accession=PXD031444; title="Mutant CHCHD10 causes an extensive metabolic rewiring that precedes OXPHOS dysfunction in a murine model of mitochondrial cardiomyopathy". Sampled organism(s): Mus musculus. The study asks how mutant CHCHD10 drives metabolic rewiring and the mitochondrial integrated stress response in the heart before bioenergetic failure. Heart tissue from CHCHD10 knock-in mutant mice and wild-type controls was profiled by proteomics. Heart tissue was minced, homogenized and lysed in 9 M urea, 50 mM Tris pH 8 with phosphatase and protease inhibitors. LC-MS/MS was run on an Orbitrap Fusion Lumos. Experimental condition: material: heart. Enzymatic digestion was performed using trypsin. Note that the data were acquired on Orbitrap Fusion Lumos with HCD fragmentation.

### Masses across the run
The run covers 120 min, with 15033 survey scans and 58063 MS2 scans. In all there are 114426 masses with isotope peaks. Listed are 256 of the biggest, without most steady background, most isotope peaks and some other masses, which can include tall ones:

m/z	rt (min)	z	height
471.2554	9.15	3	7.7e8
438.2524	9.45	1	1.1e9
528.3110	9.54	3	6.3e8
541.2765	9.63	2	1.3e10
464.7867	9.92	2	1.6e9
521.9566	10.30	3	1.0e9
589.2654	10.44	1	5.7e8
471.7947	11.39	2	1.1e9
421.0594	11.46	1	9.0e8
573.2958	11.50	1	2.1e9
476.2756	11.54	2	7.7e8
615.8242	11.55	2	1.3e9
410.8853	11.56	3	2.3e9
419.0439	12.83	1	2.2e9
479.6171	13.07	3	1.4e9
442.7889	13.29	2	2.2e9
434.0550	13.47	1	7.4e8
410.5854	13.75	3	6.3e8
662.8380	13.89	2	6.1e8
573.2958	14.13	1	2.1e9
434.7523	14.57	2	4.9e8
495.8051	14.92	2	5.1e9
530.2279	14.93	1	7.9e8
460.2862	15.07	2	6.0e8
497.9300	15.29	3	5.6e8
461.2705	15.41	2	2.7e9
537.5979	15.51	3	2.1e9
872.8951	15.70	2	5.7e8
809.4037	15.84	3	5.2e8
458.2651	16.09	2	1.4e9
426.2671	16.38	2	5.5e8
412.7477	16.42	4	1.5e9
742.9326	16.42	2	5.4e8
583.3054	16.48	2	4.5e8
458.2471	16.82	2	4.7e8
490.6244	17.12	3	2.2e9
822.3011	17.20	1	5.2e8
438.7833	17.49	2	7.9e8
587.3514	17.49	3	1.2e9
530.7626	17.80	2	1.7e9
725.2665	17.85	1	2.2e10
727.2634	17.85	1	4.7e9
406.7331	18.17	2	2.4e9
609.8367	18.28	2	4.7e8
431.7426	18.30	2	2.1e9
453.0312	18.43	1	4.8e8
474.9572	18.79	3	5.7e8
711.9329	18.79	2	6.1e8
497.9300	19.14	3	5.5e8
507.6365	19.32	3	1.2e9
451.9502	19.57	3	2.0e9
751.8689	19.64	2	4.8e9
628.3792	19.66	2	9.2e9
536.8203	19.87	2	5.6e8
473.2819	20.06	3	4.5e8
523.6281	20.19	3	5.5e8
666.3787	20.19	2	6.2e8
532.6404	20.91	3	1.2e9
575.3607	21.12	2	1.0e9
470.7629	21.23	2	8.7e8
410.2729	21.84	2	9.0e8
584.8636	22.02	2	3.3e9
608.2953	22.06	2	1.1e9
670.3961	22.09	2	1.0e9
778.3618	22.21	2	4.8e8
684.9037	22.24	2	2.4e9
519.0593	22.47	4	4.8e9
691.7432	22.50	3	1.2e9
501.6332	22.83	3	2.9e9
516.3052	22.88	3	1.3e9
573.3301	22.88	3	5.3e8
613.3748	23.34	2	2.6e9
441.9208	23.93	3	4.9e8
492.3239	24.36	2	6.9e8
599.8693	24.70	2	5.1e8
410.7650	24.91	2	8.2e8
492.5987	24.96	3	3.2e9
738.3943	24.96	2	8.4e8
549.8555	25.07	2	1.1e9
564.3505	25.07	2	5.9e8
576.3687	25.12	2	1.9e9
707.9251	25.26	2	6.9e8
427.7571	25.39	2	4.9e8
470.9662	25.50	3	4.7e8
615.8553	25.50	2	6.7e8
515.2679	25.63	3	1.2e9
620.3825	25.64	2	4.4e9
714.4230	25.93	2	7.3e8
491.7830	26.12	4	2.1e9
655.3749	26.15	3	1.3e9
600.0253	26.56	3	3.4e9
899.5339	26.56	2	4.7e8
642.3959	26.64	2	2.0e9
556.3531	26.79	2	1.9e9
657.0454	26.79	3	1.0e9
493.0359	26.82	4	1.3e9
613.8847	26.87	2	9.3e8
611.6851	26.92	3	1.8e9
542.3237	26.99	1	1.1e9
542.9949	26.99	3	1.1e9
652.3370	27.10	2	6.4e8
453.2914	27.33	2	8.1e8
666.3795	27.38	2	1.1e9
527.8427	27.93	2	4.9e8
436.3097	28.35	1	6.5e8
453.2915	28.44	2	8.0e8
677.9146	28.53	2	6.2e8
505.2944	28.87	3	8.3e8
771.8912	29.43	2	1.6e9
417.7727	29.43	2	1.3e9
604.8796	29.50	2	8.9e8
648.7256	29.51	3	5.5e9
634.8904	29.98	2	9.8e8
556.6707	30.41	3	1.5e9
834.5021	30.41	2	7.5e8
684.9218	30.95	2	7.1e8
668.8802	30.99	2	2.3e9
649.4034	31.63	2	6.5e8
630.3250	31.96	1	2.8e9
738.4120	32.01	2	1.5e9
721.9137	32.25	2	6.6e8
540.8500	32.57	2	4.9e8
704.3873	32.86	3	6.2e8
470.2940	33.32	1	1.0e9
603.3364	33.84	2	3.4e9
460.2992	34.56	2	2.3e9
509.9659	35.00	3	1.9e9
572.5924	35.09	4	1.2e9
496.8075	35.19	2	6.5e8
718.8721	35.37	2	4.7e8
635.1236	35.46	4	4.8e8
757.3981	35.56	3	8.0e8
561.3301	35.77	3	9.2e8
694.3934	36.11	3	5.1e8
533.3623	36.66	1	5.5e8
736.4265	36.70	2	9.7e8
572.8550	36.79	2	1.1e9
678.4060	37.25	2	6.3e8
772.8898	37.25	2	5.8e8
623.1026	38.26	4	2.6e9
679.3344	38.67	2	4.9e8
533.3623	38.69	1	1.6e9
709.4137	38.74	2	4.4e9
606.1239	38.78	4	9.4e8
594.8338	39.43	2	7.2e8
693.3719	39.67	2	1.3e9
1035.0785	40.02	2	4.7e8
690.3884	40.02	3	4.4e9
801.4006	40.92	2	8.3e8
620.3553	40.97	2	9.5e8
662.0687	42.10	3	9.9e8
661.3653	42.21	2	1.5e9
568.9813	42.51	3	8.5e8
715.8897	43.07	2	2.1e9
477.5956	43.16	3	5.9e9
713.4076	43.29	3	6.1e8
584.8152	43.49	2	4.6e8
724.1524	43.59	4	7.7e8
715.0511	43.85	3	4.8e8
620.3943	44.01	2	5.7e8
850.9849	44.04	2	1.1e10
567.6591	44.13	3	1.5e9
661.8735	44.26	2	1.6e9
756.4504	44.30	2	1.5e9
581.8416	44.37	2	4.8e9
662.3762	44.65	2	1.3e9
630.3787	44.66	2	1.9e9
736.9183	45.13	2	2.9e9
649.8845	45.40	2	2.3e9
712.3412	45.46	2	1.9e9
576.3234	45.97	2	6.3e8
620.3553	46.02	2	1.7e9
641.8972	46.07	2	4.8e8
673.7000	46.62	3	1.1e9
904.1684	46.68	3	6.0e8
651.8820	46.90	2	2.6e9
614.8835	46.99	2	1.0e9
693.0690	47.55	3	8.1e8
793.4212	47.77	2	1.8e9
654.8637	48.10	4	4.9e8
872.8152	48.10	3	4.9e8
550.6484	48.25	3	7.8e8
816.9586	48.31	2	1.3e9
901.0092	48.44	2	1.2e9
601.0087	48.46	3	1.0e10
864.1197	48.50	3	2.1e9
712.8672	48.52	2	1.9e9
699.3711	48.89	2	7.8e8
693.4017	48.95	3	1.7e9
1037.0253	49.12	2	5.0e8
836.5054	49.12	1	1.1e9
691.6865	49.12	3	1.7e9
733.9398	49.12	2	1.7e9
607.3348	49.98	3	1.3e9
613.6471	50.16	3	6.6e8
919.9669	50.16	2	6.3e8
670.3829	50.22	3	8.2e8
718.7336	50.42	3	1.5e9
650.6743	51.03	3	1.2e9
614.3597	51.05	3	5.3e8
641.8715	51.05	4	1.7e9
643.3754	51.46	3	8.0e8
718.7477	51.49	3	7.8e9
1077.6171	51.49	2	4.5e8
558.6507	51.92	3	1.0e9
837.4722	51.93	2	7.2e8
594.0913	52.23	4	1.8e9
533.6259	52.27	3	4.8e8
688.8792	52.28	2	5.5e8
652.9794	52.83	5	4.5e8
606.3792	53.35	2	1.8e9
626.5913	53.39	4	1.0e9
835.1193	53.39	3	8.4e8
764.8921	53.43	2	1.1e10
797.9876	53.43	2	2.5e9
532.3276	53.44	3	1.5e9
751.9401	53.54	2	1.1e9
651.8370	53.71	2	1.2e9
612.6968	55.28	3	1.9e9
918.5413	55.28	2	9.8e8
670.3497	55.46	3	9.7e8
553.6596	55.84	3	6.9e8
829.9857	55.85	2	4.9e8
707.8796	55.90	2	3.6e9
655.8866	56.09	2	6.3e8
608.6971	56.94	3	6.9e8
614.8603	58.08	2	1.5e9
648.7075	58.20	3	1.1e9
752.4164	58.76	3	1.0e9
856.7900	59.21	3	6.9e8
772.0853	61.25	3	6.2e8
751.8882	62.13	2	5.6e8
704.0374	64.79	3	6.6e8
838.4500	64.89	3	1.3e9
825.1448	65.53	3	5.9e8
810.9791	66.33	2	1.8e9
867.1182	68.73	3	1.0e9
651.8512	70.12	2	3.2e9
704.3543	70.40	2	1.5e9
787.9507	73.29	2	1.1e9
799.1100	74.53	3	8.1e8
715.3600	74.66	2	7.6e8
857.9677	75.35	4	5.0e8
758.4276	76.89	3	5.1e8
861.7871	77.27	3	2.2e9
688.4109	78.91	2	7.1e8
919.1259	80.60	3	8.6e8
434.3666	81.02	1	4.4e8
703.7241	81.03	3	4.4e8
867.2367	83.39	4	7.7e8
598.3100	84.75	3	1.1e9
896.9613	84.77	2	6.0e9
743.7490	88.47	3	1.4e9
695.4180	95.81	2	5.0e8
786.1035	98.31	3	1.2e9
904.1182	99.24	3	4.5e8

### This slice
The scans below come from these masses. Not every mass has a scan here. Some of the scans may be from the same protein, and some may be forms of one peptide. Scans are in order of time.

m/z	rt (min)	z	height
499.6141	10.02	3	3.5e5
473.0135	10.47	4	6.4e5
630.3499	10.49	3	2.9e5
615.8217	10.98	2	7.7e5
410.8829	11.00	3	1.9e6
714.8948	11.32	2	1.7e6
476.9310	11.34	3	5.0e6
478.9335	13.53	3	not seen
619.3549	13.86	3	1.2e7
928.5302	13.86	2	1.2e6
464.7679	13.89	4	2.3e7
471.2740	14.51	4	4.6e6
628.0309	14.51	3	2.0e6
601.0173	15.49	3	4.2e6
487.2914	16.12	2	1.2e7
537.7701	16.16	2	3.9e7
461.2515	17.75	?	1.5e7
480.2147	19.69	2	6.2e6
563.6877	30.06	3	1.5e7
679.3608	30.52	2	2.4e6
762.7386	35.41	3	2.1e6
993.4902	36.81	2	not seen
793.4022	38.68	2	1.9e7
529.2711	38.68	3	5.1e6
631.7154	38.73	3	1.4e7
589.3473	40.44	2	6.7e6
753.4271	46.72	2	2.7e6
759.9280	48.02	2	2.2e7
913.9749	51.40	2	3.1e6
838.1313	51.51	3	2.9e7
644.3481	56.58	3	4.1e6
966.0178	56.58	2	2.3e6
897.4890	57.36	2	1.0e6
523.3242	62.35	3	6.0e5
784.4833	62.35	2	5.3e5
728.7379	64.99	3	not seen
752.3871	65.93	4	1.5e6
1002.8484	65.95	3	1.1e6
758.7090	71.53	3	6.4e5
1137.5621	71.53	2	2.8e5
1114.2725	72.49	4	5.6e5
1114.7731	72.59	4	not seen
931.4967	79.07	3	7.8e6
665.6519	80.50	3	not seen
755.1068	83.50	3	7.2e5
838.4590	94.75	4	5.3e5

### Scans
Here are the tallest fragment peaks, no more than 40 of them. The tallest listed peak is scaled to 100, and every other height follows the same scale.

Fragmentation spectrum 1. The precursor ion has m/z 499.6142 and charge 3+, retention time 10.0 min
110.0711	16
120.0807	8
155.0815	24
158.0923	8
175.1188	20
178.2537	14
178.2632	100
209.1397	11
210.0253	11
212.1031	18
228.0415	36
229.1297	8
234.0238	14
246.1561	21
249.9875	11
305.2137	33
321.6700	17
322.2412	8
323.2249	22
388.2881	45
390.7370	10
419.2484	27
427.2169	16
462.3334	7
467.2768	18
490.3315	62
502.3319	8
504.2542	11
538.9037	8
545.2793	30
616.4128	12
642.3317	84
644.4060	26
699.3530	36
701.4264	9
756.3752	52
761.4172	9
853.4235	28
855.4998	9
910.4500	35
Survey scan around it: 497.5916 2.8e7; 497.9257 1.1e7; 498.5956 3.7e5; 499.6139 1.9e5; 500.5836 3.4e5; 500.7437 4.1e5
Putative peptide: (+304.21)-KGPGPGGPGGAGGAR
Reliability: 75%
Alternatives: K(+304.21)GPGPGGPGGAGGAR (20%)
The fragments leave the site open.
Annotated peaks (first sequence): 175.12 (y1); 246.16 (y2); 545.28 (y7); 642.33 (y8); 321.67 (y8^2); 699.35 (y9); 756.38 (y10); 853.42 (y11); 427.22 (y11^2); 910.45 (y12); 504.25 (y13^2); 490.33 (b2); 644.41 (b4); 855.50 (b7); 158.09 (y1-17); 229.13 (y2-17); 390.74 (b6-18^2); 419.25 (b7-18^2); 462.33 (a2); 616.41 (a4); 155.08 (int(GP)); 212.10 (int(GPG)); 305.21 (tag ion)

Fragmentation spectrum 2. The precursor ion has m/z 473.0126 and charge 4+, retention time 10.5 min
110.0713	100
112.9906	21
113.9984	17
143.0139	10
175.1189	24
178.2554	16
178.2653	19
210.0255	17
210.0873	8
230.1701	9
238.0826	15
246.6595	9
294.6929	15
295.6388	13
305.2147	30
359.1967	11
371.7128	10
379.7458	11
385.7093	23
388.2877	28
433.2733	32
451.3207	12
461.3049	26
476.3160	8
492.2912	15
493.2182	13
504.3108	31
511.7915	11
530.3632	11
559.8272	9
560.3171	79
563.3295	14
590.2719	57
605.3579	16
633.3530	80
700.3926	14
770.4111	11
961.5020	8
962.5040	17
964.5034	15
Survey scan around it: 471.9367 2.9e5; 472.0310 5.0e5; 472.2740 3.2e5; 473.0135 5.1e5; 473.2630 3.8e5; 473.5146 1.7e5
Putative peptide: (+304.21)-QAEHPK(+304.21)PSAC(+57.02)R
Reliability: 99%
Annotated peaks: 175.12 (y1); 493.22 (y4); 590.27 (y5); 295.64 (y5^2); 511.79 (y6^2); 560.32 (y7^2); 433.27 (b1); 504.31 (b2); 633.35 (b3); 770.41 (b4); 385.71 (b4^2); 476.32 (a2); 605.36 (a3); 530.36 (int(PK(+304.21))); 110.07 (Imm-H); 305.21 (tag ion)

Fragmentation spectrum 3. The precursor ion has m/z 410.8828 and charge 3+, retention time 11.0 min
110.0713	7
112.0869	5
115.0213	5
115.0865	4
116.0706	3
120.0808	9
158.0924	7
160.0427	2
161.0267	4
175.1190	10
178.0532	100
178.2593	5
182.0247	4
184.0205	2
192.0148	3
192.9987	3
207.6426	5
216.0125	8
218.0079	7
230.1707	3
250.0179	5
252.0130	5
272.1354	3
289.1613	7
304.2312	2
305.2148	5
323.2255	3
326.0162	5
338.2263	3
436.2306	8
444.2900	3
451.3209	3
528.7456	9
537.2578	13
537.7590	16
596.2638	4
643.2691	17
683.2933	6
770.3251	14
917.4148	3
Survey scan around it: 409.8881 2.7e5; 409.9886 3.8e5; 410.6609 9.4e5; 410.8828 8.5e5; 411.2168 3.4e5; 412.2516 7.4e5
Putative peptide: (+304.21)-RSSC(+57.02)FGGR
Reliability: 99%
Annotated peaks: 175.12 (y1); 289.16 (y3); 436.23 (y4); 596.26 (y5); 683.29 (y6); 770.33 (y7); 158.09 (y1-17); 272.14 (y3-17); 112.09 (Imm-R-17); 120.08 (Imm-F); 305.21 (tag ion)

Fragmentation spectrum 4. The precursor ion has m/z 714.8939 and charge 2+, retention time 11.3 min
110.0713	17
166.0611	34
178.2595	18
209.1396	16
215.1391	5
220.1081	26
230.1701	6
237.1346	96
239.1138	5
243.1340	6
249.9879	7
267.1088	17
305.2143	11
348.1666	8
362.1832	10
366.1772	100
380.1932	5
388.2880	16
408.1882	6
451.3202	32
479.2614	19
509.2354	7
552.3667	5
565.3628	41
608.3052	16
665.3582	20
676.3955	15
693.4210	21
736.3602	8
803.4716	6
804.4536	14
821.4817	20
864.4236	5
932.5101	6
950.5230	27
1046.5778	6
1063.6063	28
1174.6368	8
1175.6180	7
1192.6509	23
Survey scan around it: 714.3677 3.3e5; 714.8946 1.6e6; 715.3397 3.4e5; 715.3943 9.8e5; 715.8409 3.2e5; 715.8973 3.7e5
Putative peptide: VHELEQQNK(+304.21)
Reliability: 99%
Annotated peaks: 451.32 (y1); 565.36 (y2); 693.42 (y3); 821.48 (y4); 950.52 (y5); 1063.61 (y6); 1192.65 (y7); 665.36 (y8^2); 237.13 (b2); 366.18 (b3); 479.26 (b4); 608.31 (b5); 736.36 (b6); 864.42 (b7); 676.40 (y3-17); 803.47 (y4-18); 804.45 (y4-17); 932.51 (y5-18); 1046.58 (y6-17); 1174.64 (y7-18); 1175.62 (y7-17); 348.17 (b3-18); 209.14 (a2); 215.14 (int(EL-28)); 239.11 (int(HE-28)); 243.13 (int(EL)); 267.11 (int(HE)); 362.18 (int(HEL-18)); 380.19 (int(HEL)); 509.24 (int(HELE)); 110.07 (Imm-H); 305.21 (tag ion)

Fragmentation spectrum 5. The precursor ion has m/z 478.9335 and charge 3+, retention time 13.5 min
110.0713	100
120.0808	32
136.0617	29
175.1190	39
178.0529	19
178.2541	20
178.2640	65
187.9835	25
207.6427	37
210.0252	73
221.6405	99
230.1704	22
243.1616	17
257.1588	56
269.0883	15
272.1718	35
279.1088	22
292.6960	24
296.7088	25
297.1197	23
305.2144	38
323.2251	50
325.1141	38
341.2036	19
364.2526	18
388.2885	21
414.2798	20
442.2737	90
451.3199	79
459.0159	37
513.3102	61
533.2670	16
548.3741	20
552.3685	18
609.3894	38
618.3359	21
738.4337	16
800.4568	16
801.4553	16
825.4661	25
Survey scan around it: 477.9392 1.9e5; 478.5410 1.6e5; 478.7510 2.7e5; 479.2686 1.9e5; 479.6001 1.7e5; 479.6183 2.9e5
Putative peptide: unidentified

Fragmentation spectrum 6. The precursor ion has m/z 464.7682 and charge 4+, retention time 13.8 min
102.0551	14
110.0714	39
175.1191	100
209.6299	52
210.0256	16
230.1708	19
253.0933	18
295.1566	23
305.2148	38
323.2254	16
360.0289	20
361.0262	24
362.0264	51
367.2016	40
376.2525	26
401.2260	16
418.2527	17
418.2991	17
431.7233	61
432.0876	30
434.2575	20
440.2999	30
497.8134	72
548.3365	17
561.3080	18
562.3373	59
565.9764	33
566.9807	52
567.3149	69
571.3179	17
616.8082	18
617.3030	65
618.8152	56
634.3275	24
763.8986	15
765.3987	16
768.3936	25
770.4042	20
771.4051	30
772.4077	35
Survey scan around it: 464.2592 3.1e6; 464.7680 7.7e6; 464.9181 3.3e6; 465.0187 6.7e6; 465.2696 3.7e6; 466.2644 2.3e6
Putative peptide: (+304.21)-AAK(+304.21)DEVSESRR
Reliability: 99%
Annotated peaks: 175.12 (y1); 418.25 (y3); 209.63 (y3^2); 634.33 (y5); 367.20 (y6^2); 431.72 (y7^2); 376.25 (b1); 440.30 (b3^2); 497.81 (b4^2); 562.34 (b5^2); 401.23 (y3-17); 617.30 (y5-17); 548.34 (int(K(+304.21)D)); 102.06 (Imm-E); 305.21 (tag ion)

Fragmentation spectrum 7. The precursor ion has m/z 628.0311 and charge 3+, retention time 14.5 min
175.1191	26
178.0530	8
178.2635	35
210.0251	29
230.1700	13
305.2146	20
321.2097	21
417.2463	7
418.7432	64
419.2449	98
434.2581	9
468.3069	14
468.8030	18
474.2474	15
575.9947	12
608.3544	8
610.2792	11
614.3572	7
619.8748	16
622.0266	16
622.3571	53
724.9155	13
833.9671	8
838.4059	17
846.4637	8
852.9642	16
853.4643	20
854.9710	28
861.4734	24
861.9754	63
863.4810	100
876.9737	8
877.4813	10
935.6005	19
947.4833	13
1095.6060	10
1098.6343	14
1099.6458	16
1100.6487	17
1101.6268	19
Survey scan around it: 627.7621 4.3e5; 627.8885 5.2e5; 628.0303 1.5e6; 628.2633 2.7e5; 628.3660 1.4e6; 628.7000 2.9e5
Putative peptide: (+304.21)-EAGGRGDASGLK(+304.21)R
Reliability: 90%
Annotated peaks: 175.12 (y1); 935.60 (y6); 468.31 (y6^2); 724.92 (y12^2); 434.26 (b1); 947.48 (b7); 474.25 (b7^2); 622.03 (p-18^3); 622.36 (p-17^3); 305.21 (tag ion)

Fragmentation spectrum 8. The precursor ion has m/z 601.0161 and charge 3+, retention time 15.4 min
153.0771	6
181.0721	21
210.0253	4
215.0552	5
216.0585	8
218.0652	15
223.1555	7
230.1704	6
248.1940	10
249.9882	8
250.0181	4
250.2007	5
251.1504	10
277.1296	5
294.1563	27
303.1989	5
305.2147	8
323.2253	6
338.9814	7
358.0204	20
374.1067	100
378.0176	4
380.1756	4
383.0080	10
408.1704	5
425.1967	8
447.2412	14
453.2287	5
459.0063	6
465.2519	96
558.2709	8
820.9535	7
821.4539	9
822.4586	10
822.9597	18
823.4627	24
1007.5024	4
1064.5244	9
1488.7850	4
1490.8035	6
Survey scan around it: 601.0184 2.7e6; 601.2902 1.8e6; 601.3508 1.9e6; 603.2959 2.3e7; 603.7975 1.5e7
Putative peptide: (+304.21)-K(+304.21)GPGPGGPGGAGGAR
Reliability: 60%
Alternatives: none of these (40%)
Annotated peaks: 1007.50 (y13); 1064.52 (y14); 305.21 (tag ion)

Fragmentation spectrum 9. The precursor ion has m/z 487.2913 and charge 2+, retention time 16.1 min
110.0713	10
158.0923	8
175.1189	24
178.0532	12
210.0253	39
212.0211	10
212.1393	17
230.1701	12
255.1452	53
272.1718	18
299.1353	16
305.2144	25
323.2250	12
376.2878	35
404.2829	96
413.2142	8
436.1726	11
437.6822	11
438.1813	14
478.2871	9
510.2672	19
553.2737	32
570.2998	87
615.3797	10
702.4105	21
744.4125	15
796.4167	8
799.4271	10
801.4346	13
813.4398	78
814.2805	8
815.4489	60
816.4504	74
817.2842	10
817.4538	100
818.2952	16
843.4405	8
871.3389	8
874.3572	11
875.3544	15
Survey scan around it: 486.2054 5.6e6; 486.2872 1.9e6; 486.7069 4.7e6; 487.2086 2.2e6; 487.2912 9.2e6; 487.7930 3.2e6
Putative peptide: (+304.21)-VPGGSPR
Reliability: 99%
Annotated peaks: 175.12 (y1); 272.17 (y2); 570.30 (y6); 404.28 (b1); 615.38 (b4); 702.41 (b5); 158.09 (y1-17); 255.15 (y2-17); 553.27 (y6-17); 376.29 (a1); 478.29 (p-18^2); 299.14 (int(PGGS)); 305.21 (tag ion)

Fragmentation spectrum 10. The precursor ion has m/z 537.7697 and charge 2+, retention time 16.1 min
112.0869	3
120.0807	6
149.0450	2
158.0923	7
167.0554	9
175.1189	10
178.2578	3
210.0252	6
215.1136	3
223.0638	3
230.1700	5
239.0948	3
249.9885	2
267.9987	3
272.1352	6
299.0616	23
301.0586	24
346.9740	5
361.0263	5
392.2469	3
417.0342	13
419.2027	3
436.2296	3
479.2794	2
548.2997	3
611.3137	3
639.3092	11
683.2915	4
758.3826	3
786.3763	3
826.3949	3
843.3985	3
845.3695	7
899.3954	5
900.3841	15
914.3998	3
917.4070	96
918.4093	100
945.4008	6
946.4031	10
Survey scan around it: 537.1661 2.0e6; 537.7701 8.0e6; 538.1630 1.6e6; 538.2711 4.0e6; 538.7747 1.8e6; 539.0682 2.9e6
Compared with scan 3, the neutral mass is about 156.10 Da lighter. Shared peaks include that scan's y1, y4 and y6.
Putative peptide: (+304.21)-SSC(+57.02)FGGR
Reliability: 99%
Annotated peaks: 175.12 (y1); 436.23 (y4); 683.29 (y6); 392.25 (b1); 479.28 (b2); 639.31 (b3); 786.38 (b4); 843.40 (b5); 158.09 (y1-17); 215.11 (y2-17); 272.14 (y3-17); 419.20 (y4-17); 611.31 (a3); 758.38 (a4); 112.09 (Imm-R-17); 120.08 (Imm-F)

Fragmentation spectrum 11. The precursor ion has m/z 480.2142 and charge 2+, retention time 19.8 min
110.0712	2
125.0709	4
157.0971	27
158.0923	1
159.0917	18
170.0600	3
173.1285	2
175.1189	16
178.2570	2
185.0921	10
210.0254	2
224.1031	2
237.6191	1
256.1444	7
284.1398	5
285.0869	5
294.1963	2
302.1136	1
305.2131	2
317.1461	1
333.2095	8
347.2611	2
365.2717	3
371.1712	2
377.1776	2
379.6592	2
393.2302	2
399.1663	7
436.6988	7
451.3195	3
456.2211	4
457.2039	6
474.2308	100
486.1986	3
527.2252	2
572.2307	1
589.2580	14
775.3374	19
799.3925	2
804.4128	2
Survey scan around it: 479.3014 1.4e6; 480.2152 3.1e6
Putative peptide: SPWDPSDR
Reliability: 99%
Annotated peaks: 175.12 (y1); 377.18 (y3); 474.23 (y4); 237.62 (y4^2); 589.26 (y5); 775.34 (y6); 436.70 (y7^2); 185.09 (b2); 371.17 (b3); 486.20 (b4); 158.09 (y1-17); 456.22 (y4-18); 457.20 (y4-17); 572.23 (y5-17); 379.66 (y6-17^2); 157.10 (a2); 256.14 (int(PW-28)); 284.14 (int(PW)); 302.11 (int(WD)); 399.17 (int(PWD)); 159.09 (Imm-W)

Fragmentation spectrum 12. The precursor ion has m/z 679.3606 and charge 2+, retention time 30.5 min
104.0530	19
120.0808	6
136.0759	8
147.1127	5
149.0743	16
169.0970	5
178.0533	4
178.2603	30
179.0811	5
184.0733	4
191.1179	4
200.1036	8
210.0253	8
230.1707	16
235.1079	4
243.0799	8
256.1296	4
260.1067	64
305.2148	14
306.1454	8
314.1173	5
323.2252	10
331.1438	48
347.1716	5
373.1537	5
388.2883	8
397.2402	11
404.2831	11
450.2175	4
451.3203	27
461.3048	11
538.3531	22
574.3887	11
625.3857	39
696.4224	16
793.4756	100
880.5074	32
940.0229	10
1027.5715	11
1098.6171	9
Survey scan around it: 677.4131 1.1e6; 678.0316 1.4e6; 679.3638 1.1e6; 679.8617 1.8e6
Putative peptide: MQAFSPASSK(+304.21)
Reliability: 99%
Annotated peaks: 451.32 (y1); 538.35 (y2); 625.39 (y3); 696.42 (y4); 793.48 (y5); 397.24 (y5^2); 880.51 (y6); 1027.57 (y7); 1098.62 (y8); 260.11 (b2); 331.14 (b3); 243.08 (b2-17); 314.12 (b3-17); 169.10 (int(PA)); 200.10 (int(QA)); 235.11 (int(FS)); 256.13 (int(SPA)); 306.15 (int(AFS)); 347.17 (int(QAF)); 104.05 (Imm-M); 120.08 (Imm-F); 305.21 (tag ion)

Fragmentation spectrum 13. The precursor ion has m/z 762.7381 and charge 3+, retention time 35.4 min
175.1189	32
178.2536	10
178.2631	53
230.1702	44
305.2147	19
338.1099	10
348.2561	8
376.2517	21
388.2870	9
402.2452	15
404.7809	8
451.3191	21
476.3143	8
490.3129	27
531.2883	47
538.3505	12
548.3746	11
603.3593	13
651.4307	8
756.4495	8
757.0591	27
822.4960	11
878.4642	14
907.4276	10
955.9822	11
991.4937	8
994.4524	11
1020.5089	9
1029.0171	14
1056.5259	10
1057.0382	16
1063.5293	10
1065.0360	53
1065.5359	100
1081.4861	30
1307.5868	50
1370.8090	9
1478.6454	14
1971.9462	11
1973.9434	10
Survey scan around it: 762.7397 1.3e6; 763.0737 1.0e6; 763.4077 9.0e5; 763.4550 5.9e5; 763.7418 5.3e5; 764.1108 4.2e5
Putative peptide: (+304.21)-AK(+304.21)GNPESSFNDENLR
Reliability: 99%
Annotated peaks: 175.12 (y1); 402.25 (y3); 531.29 (y4); 907.43 (y7); 994.45 (y8); 1081.49 (y9); 1307.59 (y11); 1478.65 (y13); 955.98 (y14^2); 376.25 (b1); 404.78 (b2^2); 490.31 (b4^2); 603.36 (b6^2); 878.46 (b11^2); 991.49 (b13-17^2); 348.26 (a1); 757.06 (p-17^3); 305.21 (tag ion)

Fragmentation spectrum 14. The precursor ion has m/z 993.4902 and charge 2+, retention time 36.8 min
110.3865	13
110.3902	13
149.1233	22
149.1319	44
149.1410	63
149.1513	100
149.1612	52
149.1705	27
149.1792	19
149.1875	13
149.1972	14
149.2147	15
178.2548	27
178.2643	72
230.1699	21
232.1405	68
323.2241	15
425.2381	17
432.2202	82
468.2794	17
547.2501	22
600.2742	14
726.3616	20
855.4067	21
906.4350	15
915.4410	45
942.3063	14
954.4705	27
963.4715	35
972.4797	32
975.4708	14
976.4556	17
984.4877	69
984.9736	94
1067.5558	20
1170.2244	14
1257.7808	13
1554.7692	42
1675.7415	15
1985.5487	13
Putative peptide: (+304.21)-YEEEVLSREDAEGR
Reliability: 99%
Annotated peaks: 232.14 (y2); 432.22 (y4); 547.25 (y5); 468.28 (b1); 726.36 (b3); 855.41 (b4); 954.47 (b5); 1067.56 (b6); 1554.77 (b10); 906.44 (b13^2); 984.49 (p-18^2); 984.97 (p-17^2)

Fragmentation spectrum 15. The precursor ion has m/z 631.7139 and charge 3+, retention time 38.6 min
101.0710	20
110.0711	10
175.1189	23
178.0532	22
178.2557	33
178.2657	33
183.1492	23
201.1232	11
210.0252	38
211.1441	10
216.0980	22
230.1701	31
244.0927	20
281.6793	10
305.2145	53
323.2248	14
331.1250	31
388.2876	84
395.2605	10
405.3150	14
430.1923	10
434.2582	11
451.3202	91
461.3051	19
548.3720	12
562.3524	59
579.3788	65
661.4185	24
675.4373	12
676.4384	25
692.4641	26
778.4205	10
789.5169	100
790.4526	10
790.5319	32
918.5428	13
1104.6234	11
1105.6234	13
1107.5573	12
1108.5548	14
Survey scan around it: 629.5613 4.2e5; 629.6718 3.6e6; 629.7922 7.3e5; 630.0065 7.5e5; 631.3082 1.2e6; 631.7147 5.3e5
Putative peptide: VSQDLK(+304.21)EPLQK(+304.21)
Reliability: 99%
Annotated peaks: 451.32 (y1); 579.38 (y2); 692.46 (y3); 789.52 (y4); 395.26 (y4^2); 430.19 (b4); 1104.62 (b7); 562.35 (y2-17); 281.68 (y2-17^2); 675.44 (y3-17); 331.13 (int(SQD)); 661.42 (int(DLK(+304.21))); 101.07 (Imm-Q); 305.21 (tag ion); 1105.62 (b7 iso1)

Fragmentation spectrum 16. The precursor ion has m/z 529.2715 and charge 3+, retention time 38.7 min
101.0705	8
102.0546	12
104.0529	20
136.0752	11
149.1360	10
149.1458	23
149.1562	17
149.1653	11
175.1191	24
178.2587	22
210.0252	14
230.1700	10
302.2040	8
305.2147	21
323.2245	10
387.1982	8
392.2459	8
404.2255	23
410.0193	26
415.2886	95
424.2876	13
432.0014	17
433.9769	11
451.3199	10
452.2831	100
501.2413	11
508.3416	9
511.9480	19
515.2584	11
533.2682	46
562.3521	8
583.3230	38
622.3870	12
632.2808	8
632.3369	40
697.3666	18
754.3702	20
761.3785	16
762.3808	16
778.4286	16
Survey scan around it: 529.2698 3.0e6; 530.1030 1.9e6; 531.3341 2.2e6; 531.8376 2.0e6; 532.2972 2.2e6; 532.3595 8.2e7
Putative peptide: (+304.21)-FMNQEVETQR
Reliability: 99%
Annotated peaks: 175.12 (y1); 404.23 (y3); 533.27 (y4); 632.34 (y5); 761.38 (y6); 452.28 (b1); 583.32 (b2); 697.37 (b3); 387.20 (y3-17); 515.26 (y4-18); 424.29 (a1); 101.07 (Imm-Q); 102.05 (Imm-E); 104.05 (Imm-M); 305.21 (tag ion)

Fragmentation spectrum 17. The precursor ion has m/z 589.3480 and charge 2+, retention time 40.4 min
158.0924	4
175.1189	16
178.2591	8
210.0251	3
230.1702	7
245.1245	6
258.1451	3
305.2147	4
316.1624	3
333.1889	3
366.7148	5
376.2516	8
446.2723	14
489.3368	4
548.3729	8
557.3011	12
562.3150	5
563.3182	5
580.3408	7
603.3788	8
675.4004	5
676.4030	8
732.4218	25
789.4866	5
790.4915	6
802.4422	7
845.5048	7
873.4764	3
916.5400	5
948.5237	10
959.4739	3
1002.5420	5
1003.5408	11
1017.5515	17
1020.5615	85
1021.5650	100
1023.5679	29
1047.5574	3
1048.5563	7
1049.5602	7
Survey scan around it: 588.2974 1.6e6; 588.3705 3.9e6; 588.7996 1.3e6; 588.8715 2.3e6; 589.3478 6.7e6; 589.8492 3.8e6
Putative peptide: (+304.21)-ALNELASR
Reliability: 99%
Annotated peaks: 175.12 (y1); 333.19 (y3); 446.27 (y4); 802.44 (y7); 376.25 (b1); 489.34 (b2); 603.38 (b3); 732.42 (b4); 845.50 (b5); 916.54 (b6); 158.09 (y1-17); 245.12 (y2-17); 316.16 (y3-17); 557.30 (y5-18); 580.34 (p-18^2); 305.21 (tag ion)

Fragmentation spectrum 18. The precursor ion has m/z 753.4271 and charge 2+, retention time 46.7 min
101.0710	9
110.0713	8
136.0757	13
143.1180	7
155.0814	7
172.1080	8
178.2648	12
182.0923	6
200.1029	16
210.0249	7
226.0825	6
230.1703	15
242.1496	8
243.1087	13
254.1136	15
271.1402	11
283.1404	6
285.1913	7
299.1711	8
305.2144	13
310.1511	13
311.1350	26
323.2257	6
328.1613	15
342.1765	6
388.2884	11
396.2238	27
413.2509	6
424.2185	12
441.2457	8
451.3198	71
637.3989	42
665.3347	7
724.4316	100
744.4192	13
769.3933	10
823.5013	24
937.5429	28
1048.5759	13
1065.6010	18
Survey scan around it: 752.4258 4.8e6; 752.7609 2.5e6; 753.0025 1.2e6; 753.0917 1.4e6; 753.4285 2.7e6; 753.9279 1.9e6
Putative peptide: QAAGIQNVSWK(+304.21)
Reliability: 99%
Annotated peaks: 451.32 (y1); 637.40 (y2); 724.43 (y3); 823.50 (y4); 937.54 (y5); 1065.60 (y6); 200.10 (b2); 271.14 (b3); 328.16 (b4); 441.25 (b5); 1048.58 (y6-17); 182.09 (b2-18); 254.11 (b3-17); 310.15 (b4-18); 311.14 (b4-17); 424.22 (b5-17); 665.33 (b7-18); 101.07 (a1); 172.11 (a2); 413.25 (a5); 744.42 (p-18^2); 242.15 (int(IQ)); 243.11 (int(QN)); 299.17 (int(GIQ)); 342.18 (int(QNV)); 305.21 (tag ion)

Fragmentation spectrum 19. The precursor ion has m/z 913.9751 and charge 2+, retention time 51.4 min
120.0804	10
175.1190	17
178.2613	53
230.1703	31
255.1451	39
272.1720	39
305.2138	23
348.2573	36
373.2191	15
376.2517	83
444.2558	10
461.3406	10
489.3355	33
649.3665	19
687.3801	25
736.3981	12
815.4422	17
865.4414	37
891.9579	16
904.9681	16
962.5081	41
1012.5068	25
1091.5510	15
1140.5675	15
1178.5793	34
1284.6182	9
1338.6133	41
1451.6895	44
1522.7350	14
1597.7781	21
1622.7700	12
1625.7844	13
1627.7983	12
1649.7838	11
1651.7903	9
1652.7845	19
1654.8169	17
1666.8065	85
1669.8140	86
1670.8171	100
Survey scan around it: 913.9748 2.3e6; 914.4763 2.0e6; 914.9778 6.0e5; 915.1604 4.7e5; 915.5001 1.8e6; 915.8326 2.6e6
Putative peptide: (+304.21)-ALC(+57.02)SEFQGSVATPR
Reliability: 99%
Annotated peaks: 175.12 (y1); 272.17 (y2); 373.22 (y3); 444.26 (y4); 687.38 (y7); 815.44 (y8); 962.51 (y9); 1091.55 (y10); 1178.58 (y11); 1338.61 (y12); 1451.69 (y13); 376.25 (b1); 489.34 (b2); 649.37 (b3); 736.40 (b4); 865.44 (b5); 1012.51 (b6); 1140.57 (b7); 1284.62 (b9); 255.15 (y2-17); 348.26 (a1); 461.34 (a2); 904.97 (p-18^2); 120.08 (Imm-F); 305.21 (tag ion)

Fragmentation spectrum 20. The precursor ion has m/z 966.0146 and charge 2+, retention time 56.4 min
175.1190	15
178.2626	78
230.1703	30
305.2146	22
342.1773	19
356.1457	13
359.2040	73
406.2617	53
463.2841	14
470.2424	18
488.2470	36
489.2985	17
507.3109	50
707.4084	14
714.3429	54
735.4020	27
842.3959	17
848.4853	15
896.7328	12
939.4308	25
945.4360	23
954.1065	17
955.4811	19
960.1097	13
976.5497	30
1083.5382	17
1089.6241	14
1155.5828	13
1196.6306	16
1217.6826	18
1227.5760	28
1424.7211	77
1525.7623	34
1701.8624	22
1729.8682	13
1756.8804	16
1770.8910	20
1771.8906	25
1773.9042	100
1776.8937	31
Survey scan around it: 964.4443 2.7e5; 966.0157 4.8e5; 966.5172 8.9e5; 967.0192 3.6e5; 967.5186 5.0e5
Putative peptide: (+304.21)-TTPMLQLQPEEPSR
Reliability: 99%
Annotated peaks: 175.12 (y1); 359.20 (y3); 488.25 (y4); 714.34 (y6); 842.40 (y7); 955.48 (y8); 1083.54 (y9); 1196.63 (y10); 1424.72 (y12); 1525.76 (y13); 406.26 (b1); 507.31 (b2); 735.40 (b4); 848.49 (b5); 976.55 (b6); 1089.62 (b7); 1217.68 (b8); 1756.88 (b13); 342.18 (y3-17); 470.24 (y4-18); 489.30 (b2-18); 707.41 (a4); 356.15 (int(PEE)); 305.21 (tag ion)

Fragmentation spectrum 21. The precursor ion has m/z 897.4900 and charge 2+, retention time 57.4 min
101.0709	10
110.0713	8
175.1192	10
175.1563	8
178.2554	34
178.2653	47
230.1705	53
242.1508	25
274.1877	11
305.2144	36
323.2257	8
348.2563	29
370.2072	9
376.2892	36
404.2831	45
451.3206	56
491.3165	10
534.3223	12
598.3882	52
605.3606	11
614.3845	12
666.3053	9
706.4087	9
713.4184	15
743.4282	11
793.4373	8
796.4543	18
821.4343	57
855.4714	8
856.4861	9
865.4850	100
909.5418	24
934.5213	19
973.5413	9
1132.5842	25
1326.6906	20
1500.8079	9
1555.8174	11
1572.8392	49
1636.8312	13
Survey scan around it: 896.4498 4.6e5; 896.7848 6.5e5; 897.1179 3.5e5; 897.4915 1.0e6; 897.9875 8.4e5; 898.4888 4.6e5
Putative peptide: (+304.21)-VSNTDLM(+15.99)DFK(+304.21)
Reliability: 90%
Annotated peaks: 451.32 (y1); 598.39 (y2); 713.42 (y3); 973.54 (y5); 404.28 (b1); 491.32 (b2); 605.36 (b3); 706.41 (b4); 821.43 (b5); 934.52 (b6); 796.45 (y4-64); 909.54 (y5-64); 1326.69 (y9-64); 1132.58 (b8-64); 376.29 (a1); 793.44 (a5); 865.49 (p-64^2); 305.21 (tag ion)

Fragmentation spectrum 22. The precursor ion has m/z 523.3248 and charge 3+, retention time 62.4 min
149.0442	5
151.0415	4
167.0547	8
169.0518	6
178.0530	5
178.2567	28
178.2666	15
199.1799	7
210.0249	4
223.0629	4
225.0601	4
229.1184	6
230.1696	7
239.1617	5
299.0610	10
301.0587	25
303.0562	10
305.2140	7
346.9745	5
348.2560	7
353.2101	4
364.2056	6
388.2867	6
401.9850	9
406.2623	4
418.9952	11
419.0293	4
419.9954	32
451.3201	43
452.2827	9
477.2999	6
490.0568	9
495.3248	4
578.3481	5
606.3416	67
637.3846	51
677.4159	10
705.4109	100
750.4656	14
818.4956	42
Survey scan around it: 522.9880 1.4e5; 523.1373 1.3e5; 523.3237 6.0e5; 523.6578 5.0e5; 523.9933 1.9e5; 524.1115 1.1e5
Putative peptide: (+304.21)-TAEVLLDAK(+304.21)
Reliability: 99%
Annotated peaks: 451.32 (y1); 637.38 (y3); 750.47 (y4); 406.26 (b1); 477.30 (b2); 606.34 (b3); 705.41 (b4); 818.50 (b5); 578.35 (a3); 677.42 (a4); 229.12 (int(EV)); 305.21 (tag ion)

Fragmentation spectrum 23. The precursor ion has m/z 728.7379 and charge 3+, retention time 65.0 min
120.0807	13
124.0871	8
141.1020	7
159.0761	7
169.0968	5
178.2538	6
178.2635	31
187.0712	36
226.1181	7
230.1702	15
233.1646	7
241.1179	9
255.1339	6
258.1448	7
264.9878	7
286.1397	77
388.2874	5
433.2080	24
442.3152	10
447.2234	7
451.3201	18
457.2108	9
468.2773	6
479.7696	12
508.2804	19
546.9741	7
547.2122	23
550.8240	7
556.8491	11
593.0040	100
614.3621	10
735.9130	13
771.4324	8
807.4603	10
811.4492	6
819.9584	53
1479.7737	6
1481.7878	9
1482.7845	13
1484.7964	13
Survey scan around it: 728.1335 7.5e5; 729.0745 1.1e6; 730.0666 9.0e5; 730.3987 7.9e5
Putative peptide: DAVFIPAGWDNDK(+304.21)K(+304.21)
Reliability: 99%
Annotated peaks: 451.32 (y1); 442.32 (y2^2); 556.85 (y4^2); 614.36 (y5^2); 735.91 (y7^2); 771.43 (y8^2); 819.96 (y9^2); 187.07 (b2); 286.14 (b3); 433.21 (b4); 811.45 (y9-17^2); 159.08 (a2); 258.14 (a3); 141.10 (int(PA-28)); 169.10 (int(PA)); 226.12 (int(PAG)); 120.08 (Imm-F)

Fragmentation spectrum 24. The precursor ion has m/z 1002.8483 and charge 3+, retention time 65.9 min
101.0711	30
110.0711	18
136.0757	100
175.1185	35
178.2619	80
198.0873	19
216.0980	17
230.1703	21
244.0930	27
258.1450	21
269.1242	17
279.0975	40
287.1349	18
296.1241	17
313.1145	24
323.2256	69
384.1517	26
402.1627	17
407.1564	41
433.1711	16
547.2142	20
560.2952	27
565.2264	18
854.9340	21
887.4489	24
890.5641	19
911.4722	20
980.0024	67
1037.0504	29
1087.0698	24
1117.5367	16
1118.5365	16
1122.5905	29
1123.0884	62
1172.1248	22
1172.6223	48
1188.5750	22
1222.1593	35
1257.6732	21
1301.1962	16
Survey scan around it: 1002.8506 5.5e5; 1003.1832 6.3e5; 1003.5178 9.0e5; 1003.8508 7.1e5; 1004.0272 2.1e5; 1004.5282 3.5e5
Putative peptide: (+304.21)-YDQSAVVATLHLSEATENNVAWQR
Reliability: 60%
Alternatives: none of these (40%)
Annotated peaks: 175.12 (y1); 560.30 (y4); 887.45 (y7); 1117.54 (y9); 1188.58 (y10); 258.15 (int(SAV)); 269.12 (int(QSA-18)); 287.13 (int(QSA)); 402.16 (int(DQSA)); 101.07 (Imm-Q); 110.07 (Imm-H); 136.08 (Imm-Y); 1118.54 (y9 iso1)

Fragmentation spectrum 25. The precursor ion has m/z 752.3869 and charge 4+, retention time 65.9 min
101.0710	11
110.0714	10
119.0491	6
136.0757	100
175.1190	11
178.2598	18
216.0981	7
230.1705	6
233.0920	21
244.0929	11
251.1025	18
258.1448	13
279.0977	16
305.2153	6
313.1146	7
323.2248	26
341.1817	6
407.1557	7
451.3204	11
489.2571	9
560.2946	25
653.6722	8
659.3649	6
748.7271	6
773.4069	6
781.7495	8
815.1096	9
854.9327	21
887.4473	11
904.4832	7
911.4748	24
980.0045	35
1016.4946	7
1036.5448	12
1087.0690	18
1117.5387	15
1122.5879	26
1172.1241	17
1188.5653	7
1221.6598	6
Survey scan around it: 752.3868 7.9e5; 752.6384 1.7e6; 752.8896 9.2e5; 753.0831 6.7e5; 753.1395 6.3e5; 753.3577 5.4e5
Putative peptide: (+304.21)-YDQSAVVATLHLSEATENNVAWQR
Reliability: 90%
Annotated peaks: 175.12 (y1); 489.26 (y3); 560.29 (y4); 659.36 (y5); 773.41 (y6); 887.45 (y7); 1016.49 (y8); 1117.54 (y9); 1188.57 (y10); 258.14 (int(SAV)); 101.07 (Imm-Q); 110.07 (Imm-H); 136.08 (Imm-Y); 305.22 (tag ion)

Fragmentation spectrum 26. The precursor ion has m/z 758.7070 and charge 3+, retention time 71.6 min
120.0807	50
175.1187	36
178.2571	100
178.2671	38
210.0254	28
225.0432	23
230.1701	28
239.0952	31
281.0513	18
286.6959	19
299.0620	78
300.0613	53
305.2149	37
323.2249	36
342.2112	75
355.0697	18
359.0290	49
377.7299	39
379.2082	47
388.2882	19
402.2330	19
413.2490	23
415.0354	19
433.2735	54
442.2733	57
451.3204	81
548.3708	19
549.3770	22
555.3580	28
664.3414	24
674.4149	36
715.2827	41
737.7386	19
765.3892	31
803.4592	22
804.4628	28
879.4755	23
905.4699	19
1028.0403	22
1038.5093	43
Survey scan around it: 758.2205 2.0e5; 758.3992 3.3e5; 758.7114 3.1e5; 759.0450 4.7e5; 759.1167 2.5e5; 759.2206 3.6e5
Putative peptide: (+304.21)-QLQESC(+57.02)SVC(+57.02)LTGLDGFR
Reliability: 90%
Annotated peaks: 175.12 (y1); 379.21 (y3); 664.34 (y6); 765.39 (y7); 1038.51 (y9); 433.27 (b1); 674.41 (b3); 803.46 (b4); 120.08 (Imm-F); 305.21 (tag ion)

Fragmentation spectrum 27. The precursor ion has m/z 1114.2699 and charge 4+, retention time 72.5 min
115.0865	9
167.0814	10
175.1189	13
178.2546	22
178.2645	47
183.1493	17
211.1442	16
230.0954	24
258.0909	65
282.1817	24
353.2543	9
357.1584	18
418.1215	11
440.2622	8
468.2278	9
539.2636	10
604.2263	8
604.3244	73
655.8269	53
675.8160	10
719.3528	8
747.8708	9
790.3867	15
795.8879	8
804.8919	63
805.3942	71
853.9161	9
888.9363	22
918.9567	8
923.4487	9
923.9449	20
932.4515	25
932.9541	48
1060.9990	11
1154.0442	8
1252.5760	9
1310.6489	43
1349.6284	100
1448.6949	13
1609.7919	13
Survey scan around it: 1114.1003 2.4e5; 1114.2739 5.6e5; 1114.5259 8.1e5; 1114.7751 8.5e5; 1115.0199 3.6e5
Putative peptide: (+304.21)-C(+57.02)RPGFVSSDPSNPASPC(+57.02)VSC(+57.02)PC(+57.02)PLAVPSNNFADGC(+57.02)VLR with an M+1 precursor
Reliability: 90%
Annotated peaks: 175.12 (y1); 604.32 (y5); 719.35 (y6); 790.39 (y7); 1252.58 (y11); 1349.63 (y12); 1448.69 (y13); 1310.65 (b9); 655.83 (b9^2); 747.87 (b11^2); 804.89 (b12^2); 888.94 (b14^2); 932.45 (b15^2); 1061.00 (b17^2); 1154.04 (b19^2); 795.89 (b12-18^2); 923.45 (b15-18^2); 923.94 (b15-17^2); 183.15 (int(PL-28)); 211.14 (int(PL)); 230.10 (int(PC(+57.02)-28)); 258.09 (int(PC(+57.02))); 282.18 (int(PLA)); 357.16 (int(PC(+57.02)V)); 418.12 (int(C(+57.02)PC(+57.02))); 468.23 (int(PC(+57.02)PL)); 539.26 (int(PC(+57.02)PLA)); 604.23 (int(PC(+57.02)VSC(+57.02))); 805.39 (b12^2 iso1); 932.95 (b15^2 iso1)

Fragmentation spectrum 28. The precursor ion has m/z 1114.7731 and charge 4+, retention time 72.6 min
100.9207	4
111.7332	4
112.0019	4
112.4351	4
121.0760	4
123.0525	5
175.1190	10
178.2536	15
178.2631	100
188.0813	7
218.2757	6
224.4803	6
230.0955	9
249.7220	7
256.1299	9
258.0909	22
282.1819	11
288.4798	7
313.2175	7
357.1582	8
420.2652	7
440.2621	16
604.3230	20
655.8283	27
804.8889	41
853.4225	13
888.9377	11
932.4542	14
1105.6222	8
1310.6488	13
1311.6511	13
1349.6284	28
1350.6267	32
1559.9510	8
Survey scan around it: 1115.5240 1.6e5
Putative peptide: (+304.21)-C(+57.02)RPGFVSSDPSNPASPC(+57.02)VSC(+57.02)PC(+57.02)PLAVPSNNFADGC(+57.02)VLR with an M+3 precursor
Reliability: 55%
Alternatives: none of these (45%)
Annotated peaks: 175.12 (y1); 604.32 (y5); 1349.63 (y12); 1310.65 (b9); 655.83 (b9^2); 804.89 (b12^2); 853.42 (b13^2); 888.94 (b14^2); 932.45 (b15^2); 256.13 (int(PAS)); 282.18 (int(PLA)); 357.16 (int(PC(+57.02)V)); 1311.65 (b9 iso1); 1350.63 (y12 iso1)

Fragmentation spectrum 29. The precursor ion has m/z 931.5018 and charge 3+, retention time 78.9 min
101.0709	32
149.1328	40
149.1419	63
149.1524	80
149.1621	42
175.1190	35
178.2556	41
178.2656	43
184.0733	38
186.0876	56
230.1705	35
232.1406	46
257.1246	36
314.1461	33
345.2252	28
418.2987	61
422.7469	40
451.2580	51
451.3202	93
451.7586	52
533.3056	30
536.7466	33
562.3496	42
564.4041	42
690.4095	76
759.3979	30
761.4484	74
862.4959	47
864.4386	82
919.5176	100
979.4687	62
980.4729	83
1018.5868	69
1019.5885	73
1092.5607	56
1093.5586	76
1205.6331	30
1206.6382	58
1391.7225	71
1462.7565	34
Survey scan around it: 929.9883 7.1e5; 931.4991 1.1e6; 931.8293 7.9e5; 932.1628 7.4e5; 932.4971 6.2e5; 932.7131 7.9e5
Putative peptide: (+304.21)-LGSQATGVQGQAGQLLDTTESTLGR
Reliability: 90%
Annotated peaks: 175.12 (y1); 232.14 (y2); 345.23 (y3); 533.31 (y5); 864.44 (y8); 979.47 (y9); 1092.56 (y10); 1205.63 (y11); 418.30 (b1); 562.35 (b3); 690.41 (b4); 761.45 (b5); 862.50 (b6); 919.52 (b7); 1018.59 (b8); 257.12 (int(GQA)); 314.15 (int(QGQ)); 101.07 (Imm-Q); 1019.59 (b8 iso1); 1093.56 (y10 iso1)

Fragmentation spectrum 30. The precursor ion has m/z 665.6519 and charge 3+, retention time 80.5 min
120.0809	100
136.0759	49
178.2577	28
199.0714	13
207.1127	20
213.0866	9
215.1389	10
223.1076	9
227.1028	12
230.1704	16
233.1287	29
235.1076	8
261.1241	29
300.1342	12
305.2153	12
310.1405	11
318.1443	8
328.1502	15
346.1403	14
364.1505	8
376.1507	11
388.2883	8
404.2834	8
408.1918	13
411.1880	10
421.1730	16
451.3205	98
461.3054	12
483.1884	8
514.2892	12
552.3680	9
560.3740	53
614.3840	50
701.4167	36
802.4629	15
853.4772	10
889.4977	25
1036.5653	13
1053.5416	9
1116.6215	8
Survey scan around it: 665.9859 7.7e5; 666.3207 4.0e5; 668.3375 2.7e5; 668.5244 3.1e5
Putative peptide: (+42.01)-SSFGYDPYFSTSYK(+304.21)
Reliability: 99%
Annotated peaks: 451.32 (y1); 614.38 (y2); 701.42 (y3); 802.46 (y4); 889.50 (y5); 1036.57 (y6); 364.15 (b3); 421.17 (b4); 199.07 (b2-18); 346.14 (b3-18); 207.11 (int(SF-28)); 213.09 (int(DP)); 233.13 (int(PY-28)); 235.11 (int(SF)); 261.12 (int(PY)); 376.15 (int(YDP)); 408.19 (int(PYF)); 483.19 (int(FGYD)); 120.08 (Imm-F); 136.08 (Imm-Y); 305.22 (tag ion)

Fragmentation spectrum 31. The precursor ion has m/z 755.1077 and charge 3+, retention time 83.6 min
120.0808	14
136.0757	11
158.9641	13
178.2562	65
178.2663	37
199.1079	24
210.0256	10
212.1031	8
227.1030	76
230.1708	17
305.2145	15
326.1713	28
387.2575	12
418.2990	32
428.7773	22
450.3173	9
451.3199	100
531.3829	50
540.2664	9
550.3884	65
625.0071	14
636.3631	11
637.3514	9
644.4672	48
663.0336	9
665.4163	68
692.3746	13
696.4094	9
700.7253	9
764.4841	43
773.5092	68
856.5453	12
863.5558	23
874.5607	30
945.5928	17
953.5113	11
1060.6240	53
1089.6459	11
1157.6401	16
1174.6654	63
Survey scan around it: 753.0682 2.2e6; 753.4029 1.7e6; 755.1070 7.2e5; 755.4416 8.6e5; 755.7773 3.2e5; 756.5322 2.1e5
Putative peptide: (+304.21)-LLLETADNPEVVDVK(+304.21)
Reliability: 99%
Annotated peaks: 451.32 (y1); 550.39 (y2); 665.42 (y3); 764.48 (y4); 863.56 (y5); 1089.65 (y7); 418.30 (b1); 531.38 (b2); 644.47 (b3); 773.51 (b4); 874.56 (b5); 945.59 (b6); 1060.62 (b7); 1174.67 (b8); 856.55 (b5-18); 1157.64 (b8-17); 199.11 (int(PE-28)); 212.10 (int(NP)); 227.10 (int(PE)); 326.17 (int(PEV)); 540.27 (int(PEVVD)); 305.21 (tag ion)

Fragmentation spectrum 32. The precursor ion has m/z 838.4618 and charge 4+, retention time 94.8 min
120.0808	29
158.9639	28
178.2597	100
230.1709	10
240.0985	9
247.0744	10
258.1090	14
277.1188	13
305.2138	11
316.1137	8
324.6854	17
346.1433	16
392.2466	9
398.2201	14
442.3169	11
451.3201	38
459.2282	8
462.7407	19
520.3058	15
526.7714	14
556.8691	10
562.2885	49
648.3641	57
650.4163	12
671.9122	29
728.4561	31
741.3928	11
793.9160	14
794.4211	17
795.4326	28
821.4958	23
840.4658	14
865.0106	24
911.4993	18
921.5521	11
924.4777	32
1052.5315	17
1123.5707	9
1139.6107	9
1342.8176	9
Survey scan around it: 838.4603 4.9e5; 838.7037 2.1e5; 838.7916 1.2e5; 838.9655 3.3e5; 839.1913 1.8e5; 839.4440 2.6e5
Putative peptide: (+304.21)-SQQFEQAADAELSWITETQK(+304.21)K(+304.21)
Reliability: 99%
Annotated peaks: 451.32 (y1); 442.32 (y2^2); 556.87 (y4^2); 1342.82 (y6); 671.91 (y6^2); 728.46 (y7^2); 821.50 (y8^2); 865.01 (y9^2); 921.55 (y10^2); 392.25 (b1); 520.31 (b2); 648.36 (b3); 795.43 (b4); 924.48 (b5); 1052.53 (b6); 1123.57 (b7); 240.10 (int(EQ-18)); 258.11 (int(EQ)); 277.12 (int(FE)); 316.11 (int(DAE)); 120.08 (Imm-F); 305.21 (tag ion)

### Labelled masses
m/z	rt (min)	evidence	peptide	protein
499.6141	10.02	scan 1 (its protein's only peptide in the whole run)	(+304.21)-KGPGPGGPGGAGGAR (site uncertain)	Nrgn (rests on one peptide)
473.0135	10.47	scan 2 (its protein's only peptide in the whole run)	(+304.21)-QAEHPK(+304.21)PSAC(+57.02)R	Cdkn1b (rests on one peptide)
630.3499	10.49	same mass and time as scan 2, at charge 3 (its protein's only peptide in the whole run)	(+304.21)-QAEHPK(+304.21)PSAC(+57.02)R	Cdkn1b (rests on one peptide)
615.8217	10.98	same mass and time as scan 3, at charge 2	(+304.21)-RSSC(+57.02)FGGR	Nppa
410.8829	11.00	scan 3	(+304.21)-RSSC(+57.02)FGGR	Nppa
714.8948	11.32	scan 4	VHELEQQNK(+304.21)	Nefl
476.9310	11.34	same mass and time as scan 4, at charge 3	VHELEQQNK(+304.21)	Nefl
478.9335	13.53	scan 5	unknown	-
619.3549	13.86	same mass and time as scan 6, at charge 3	(+304.21)-AAK(+304.21)DEVSESRR	Nefl
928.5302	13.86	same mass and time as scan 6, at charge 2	(+304.21)-AAK(+304.21)DEVSESRR	Nefl
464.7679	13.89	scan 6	(+304.21)-AAK(+304.21)DEVSESRR	Nefl
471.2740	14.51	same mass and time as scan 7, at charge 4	(+304.21)-EAGGRGDASGLK(+304.21)R	Tomm70
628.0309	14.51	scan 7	(+304.21)-EAGGRGDASGLK(+304.21)R	Tomm70
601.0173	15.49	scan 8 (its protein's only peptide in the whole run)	(+304.21)-K(+304.21)GPGPGGPGGAGGAR (uncertain)	Nrgn, if the peptide is right (rests on one peptide)
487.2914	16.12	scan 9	(+304.21)-VPGGSPR	Dync1li1
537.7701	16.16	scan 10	(+304.21)-SSC(+57.02)FGGR	Nppa
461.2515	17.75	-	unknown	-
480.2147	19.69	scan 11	SPWDPSDR	Nppa
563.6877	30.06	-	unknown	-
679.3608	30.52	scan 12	MQAFSPASSK(+304.21)	Lama5
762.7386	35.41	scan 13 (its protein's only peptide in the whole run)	(+304.21)-AK(+304.21)GNPESSFNDENLR	Cyp2d22 (rests on one peptide)
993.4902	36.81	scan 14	(+304.21)-YEEEVLSREDAEGR	Nefl
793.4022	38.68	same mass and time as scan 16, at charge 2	(+304.21)-FMNQEVETQR	Lama5
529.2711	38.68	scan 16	(+304.21)-FMNQEVETQR	Lama5
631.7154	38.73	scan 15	VSQDLK(+304.21)EPLQK(+304.21)	Bcl2l13
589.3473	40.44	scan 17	(+304.21)-ALNELASR	Lama5
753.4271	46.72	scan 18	QAAGIQNVSWK(+304.21)	Coq6
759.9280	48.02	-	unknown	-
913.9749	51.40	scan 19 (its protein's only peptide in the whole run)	(+304.21)-ALC(+57.02)SEFQGSVATPR	Mbl2 (rests on one peptide)
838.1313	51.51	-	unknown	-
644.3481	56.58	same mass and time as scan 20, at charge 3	(+304.21)-TTPMLQLQPEEPSR	Lama5
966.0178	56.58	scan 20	(+304.21)-TTPMLQLQPEEPSR	Lama5
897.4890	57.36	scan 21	(+304.21)-VSNTDLM(+15.99)DFK(+304.21)	Nppa
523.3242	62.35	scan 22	(+304.21)-TAEVLLDAK(+304.21)	Dst
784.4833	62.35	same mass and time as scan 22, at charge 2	(+304.21)-TAEVLLDAK(+304.21)	Dst
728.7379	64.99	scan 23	DAVFIPAGWDNDK(+304.21)K(+304.21)	Dync1li1
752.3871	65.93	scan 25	(+304.21)-YDQSAVVATLHLSEATENNVAWQR	Coq6
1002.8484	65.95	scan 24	(+304.21)-YDQSAVVATLHLSEATENNVAWQR (uncertain)	Coq6, if the peptide is right
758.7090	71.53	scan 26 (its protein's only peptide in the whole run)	(+304.21)-QLQESC(+57.02)SVC(+57.02)LTGLDGFR	Emilin1 (rests on one peptide)
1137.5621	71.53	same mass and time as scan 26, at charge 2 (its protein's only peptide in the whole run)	(+304.21)-QLQESC(+57.02)SVC(+57.02)LTGLDGFR	Emilin1 (rests on one peptide)
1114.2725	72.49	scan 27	(+304.21)-C(+57.02)RPGFVSSDPSNPASPC(+57.02)VSC(+57.02)PC(+57.02)PLAVPSNNFADGC(+57.02)VLR with an M+1 precursor	Lama5
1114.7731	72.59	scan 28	(+304.21)-C(+57.02)RPGFVSSDPSNPASPC(+57.02)VSC(+57.02)PC(+57.02)PLAVPSNNFADGC(+57.02)VLR with an M+3 precursor (uncertain)	Lama5, if the peptide is right
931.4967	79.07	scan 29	(+304.21)-LGSQATGVQGQAGQLLDTTESTLGR	Lama5
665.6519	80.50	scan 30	(+42.01)-SSFGYDPYFSTSYK(+304.21)	Nefl
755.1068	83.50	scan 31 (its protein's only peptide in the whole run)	(+304.21)-LLLETADNPEVVDVK(+304.21)	Ankrd44 (rests on one peptide)
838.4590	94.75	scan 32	(+304.21)-SQQFEQAADAELSWITETQK(+304.21)K(+304.21)	Dst

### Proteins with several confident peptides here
- Scans 3, 10, 11 and 21: 4 peptides of Natriuretic peptides A (Nppa, P05125). These scans cover residues 31-40, 99-106 and 126-133 of its 152 residues.
- Scans 4, 6, 14 and 30: 4 peptides of Neurofilament light polypeptide (Nefl, P08551). These scans cover residues 2-15, 108-116, 178-191 and 301-311 of its 543 residues.
- Scans 9 and 23: 2 peptides of Cytoplasmic dynein 1 light intermediate chain 1 (Dync1li1, Q8R1Q8). These scans cover residues 319-332 and 401-407 of its 523 residues.
- Scans 12, 16, 17, 20, 27 and 29: 6 peptides of Laminin subunit alpha-5 (Lama5, Q61001). These scans cover residues 1896-1933, 2252-2276, 2290-2297, 2474-2483, 3189-3198 and 3234-3247 of its 3718 residues. Scan 28 may belong here too.
- Scans 18 and 25: 2 peptides of Ubiquinone biosynthesis monooxygenase COQ6, mitochondrial (Coq6, Q8R1S0). These scans cover residues 224-258 of its 476 residues. Scan 24 may belong here too.
- Scans 22 and 32: 2 peptides of Dystonin (Dst, Q91ZU6). These scans cover residues 4040-4048 and 5652-5672 of its 7393 residues.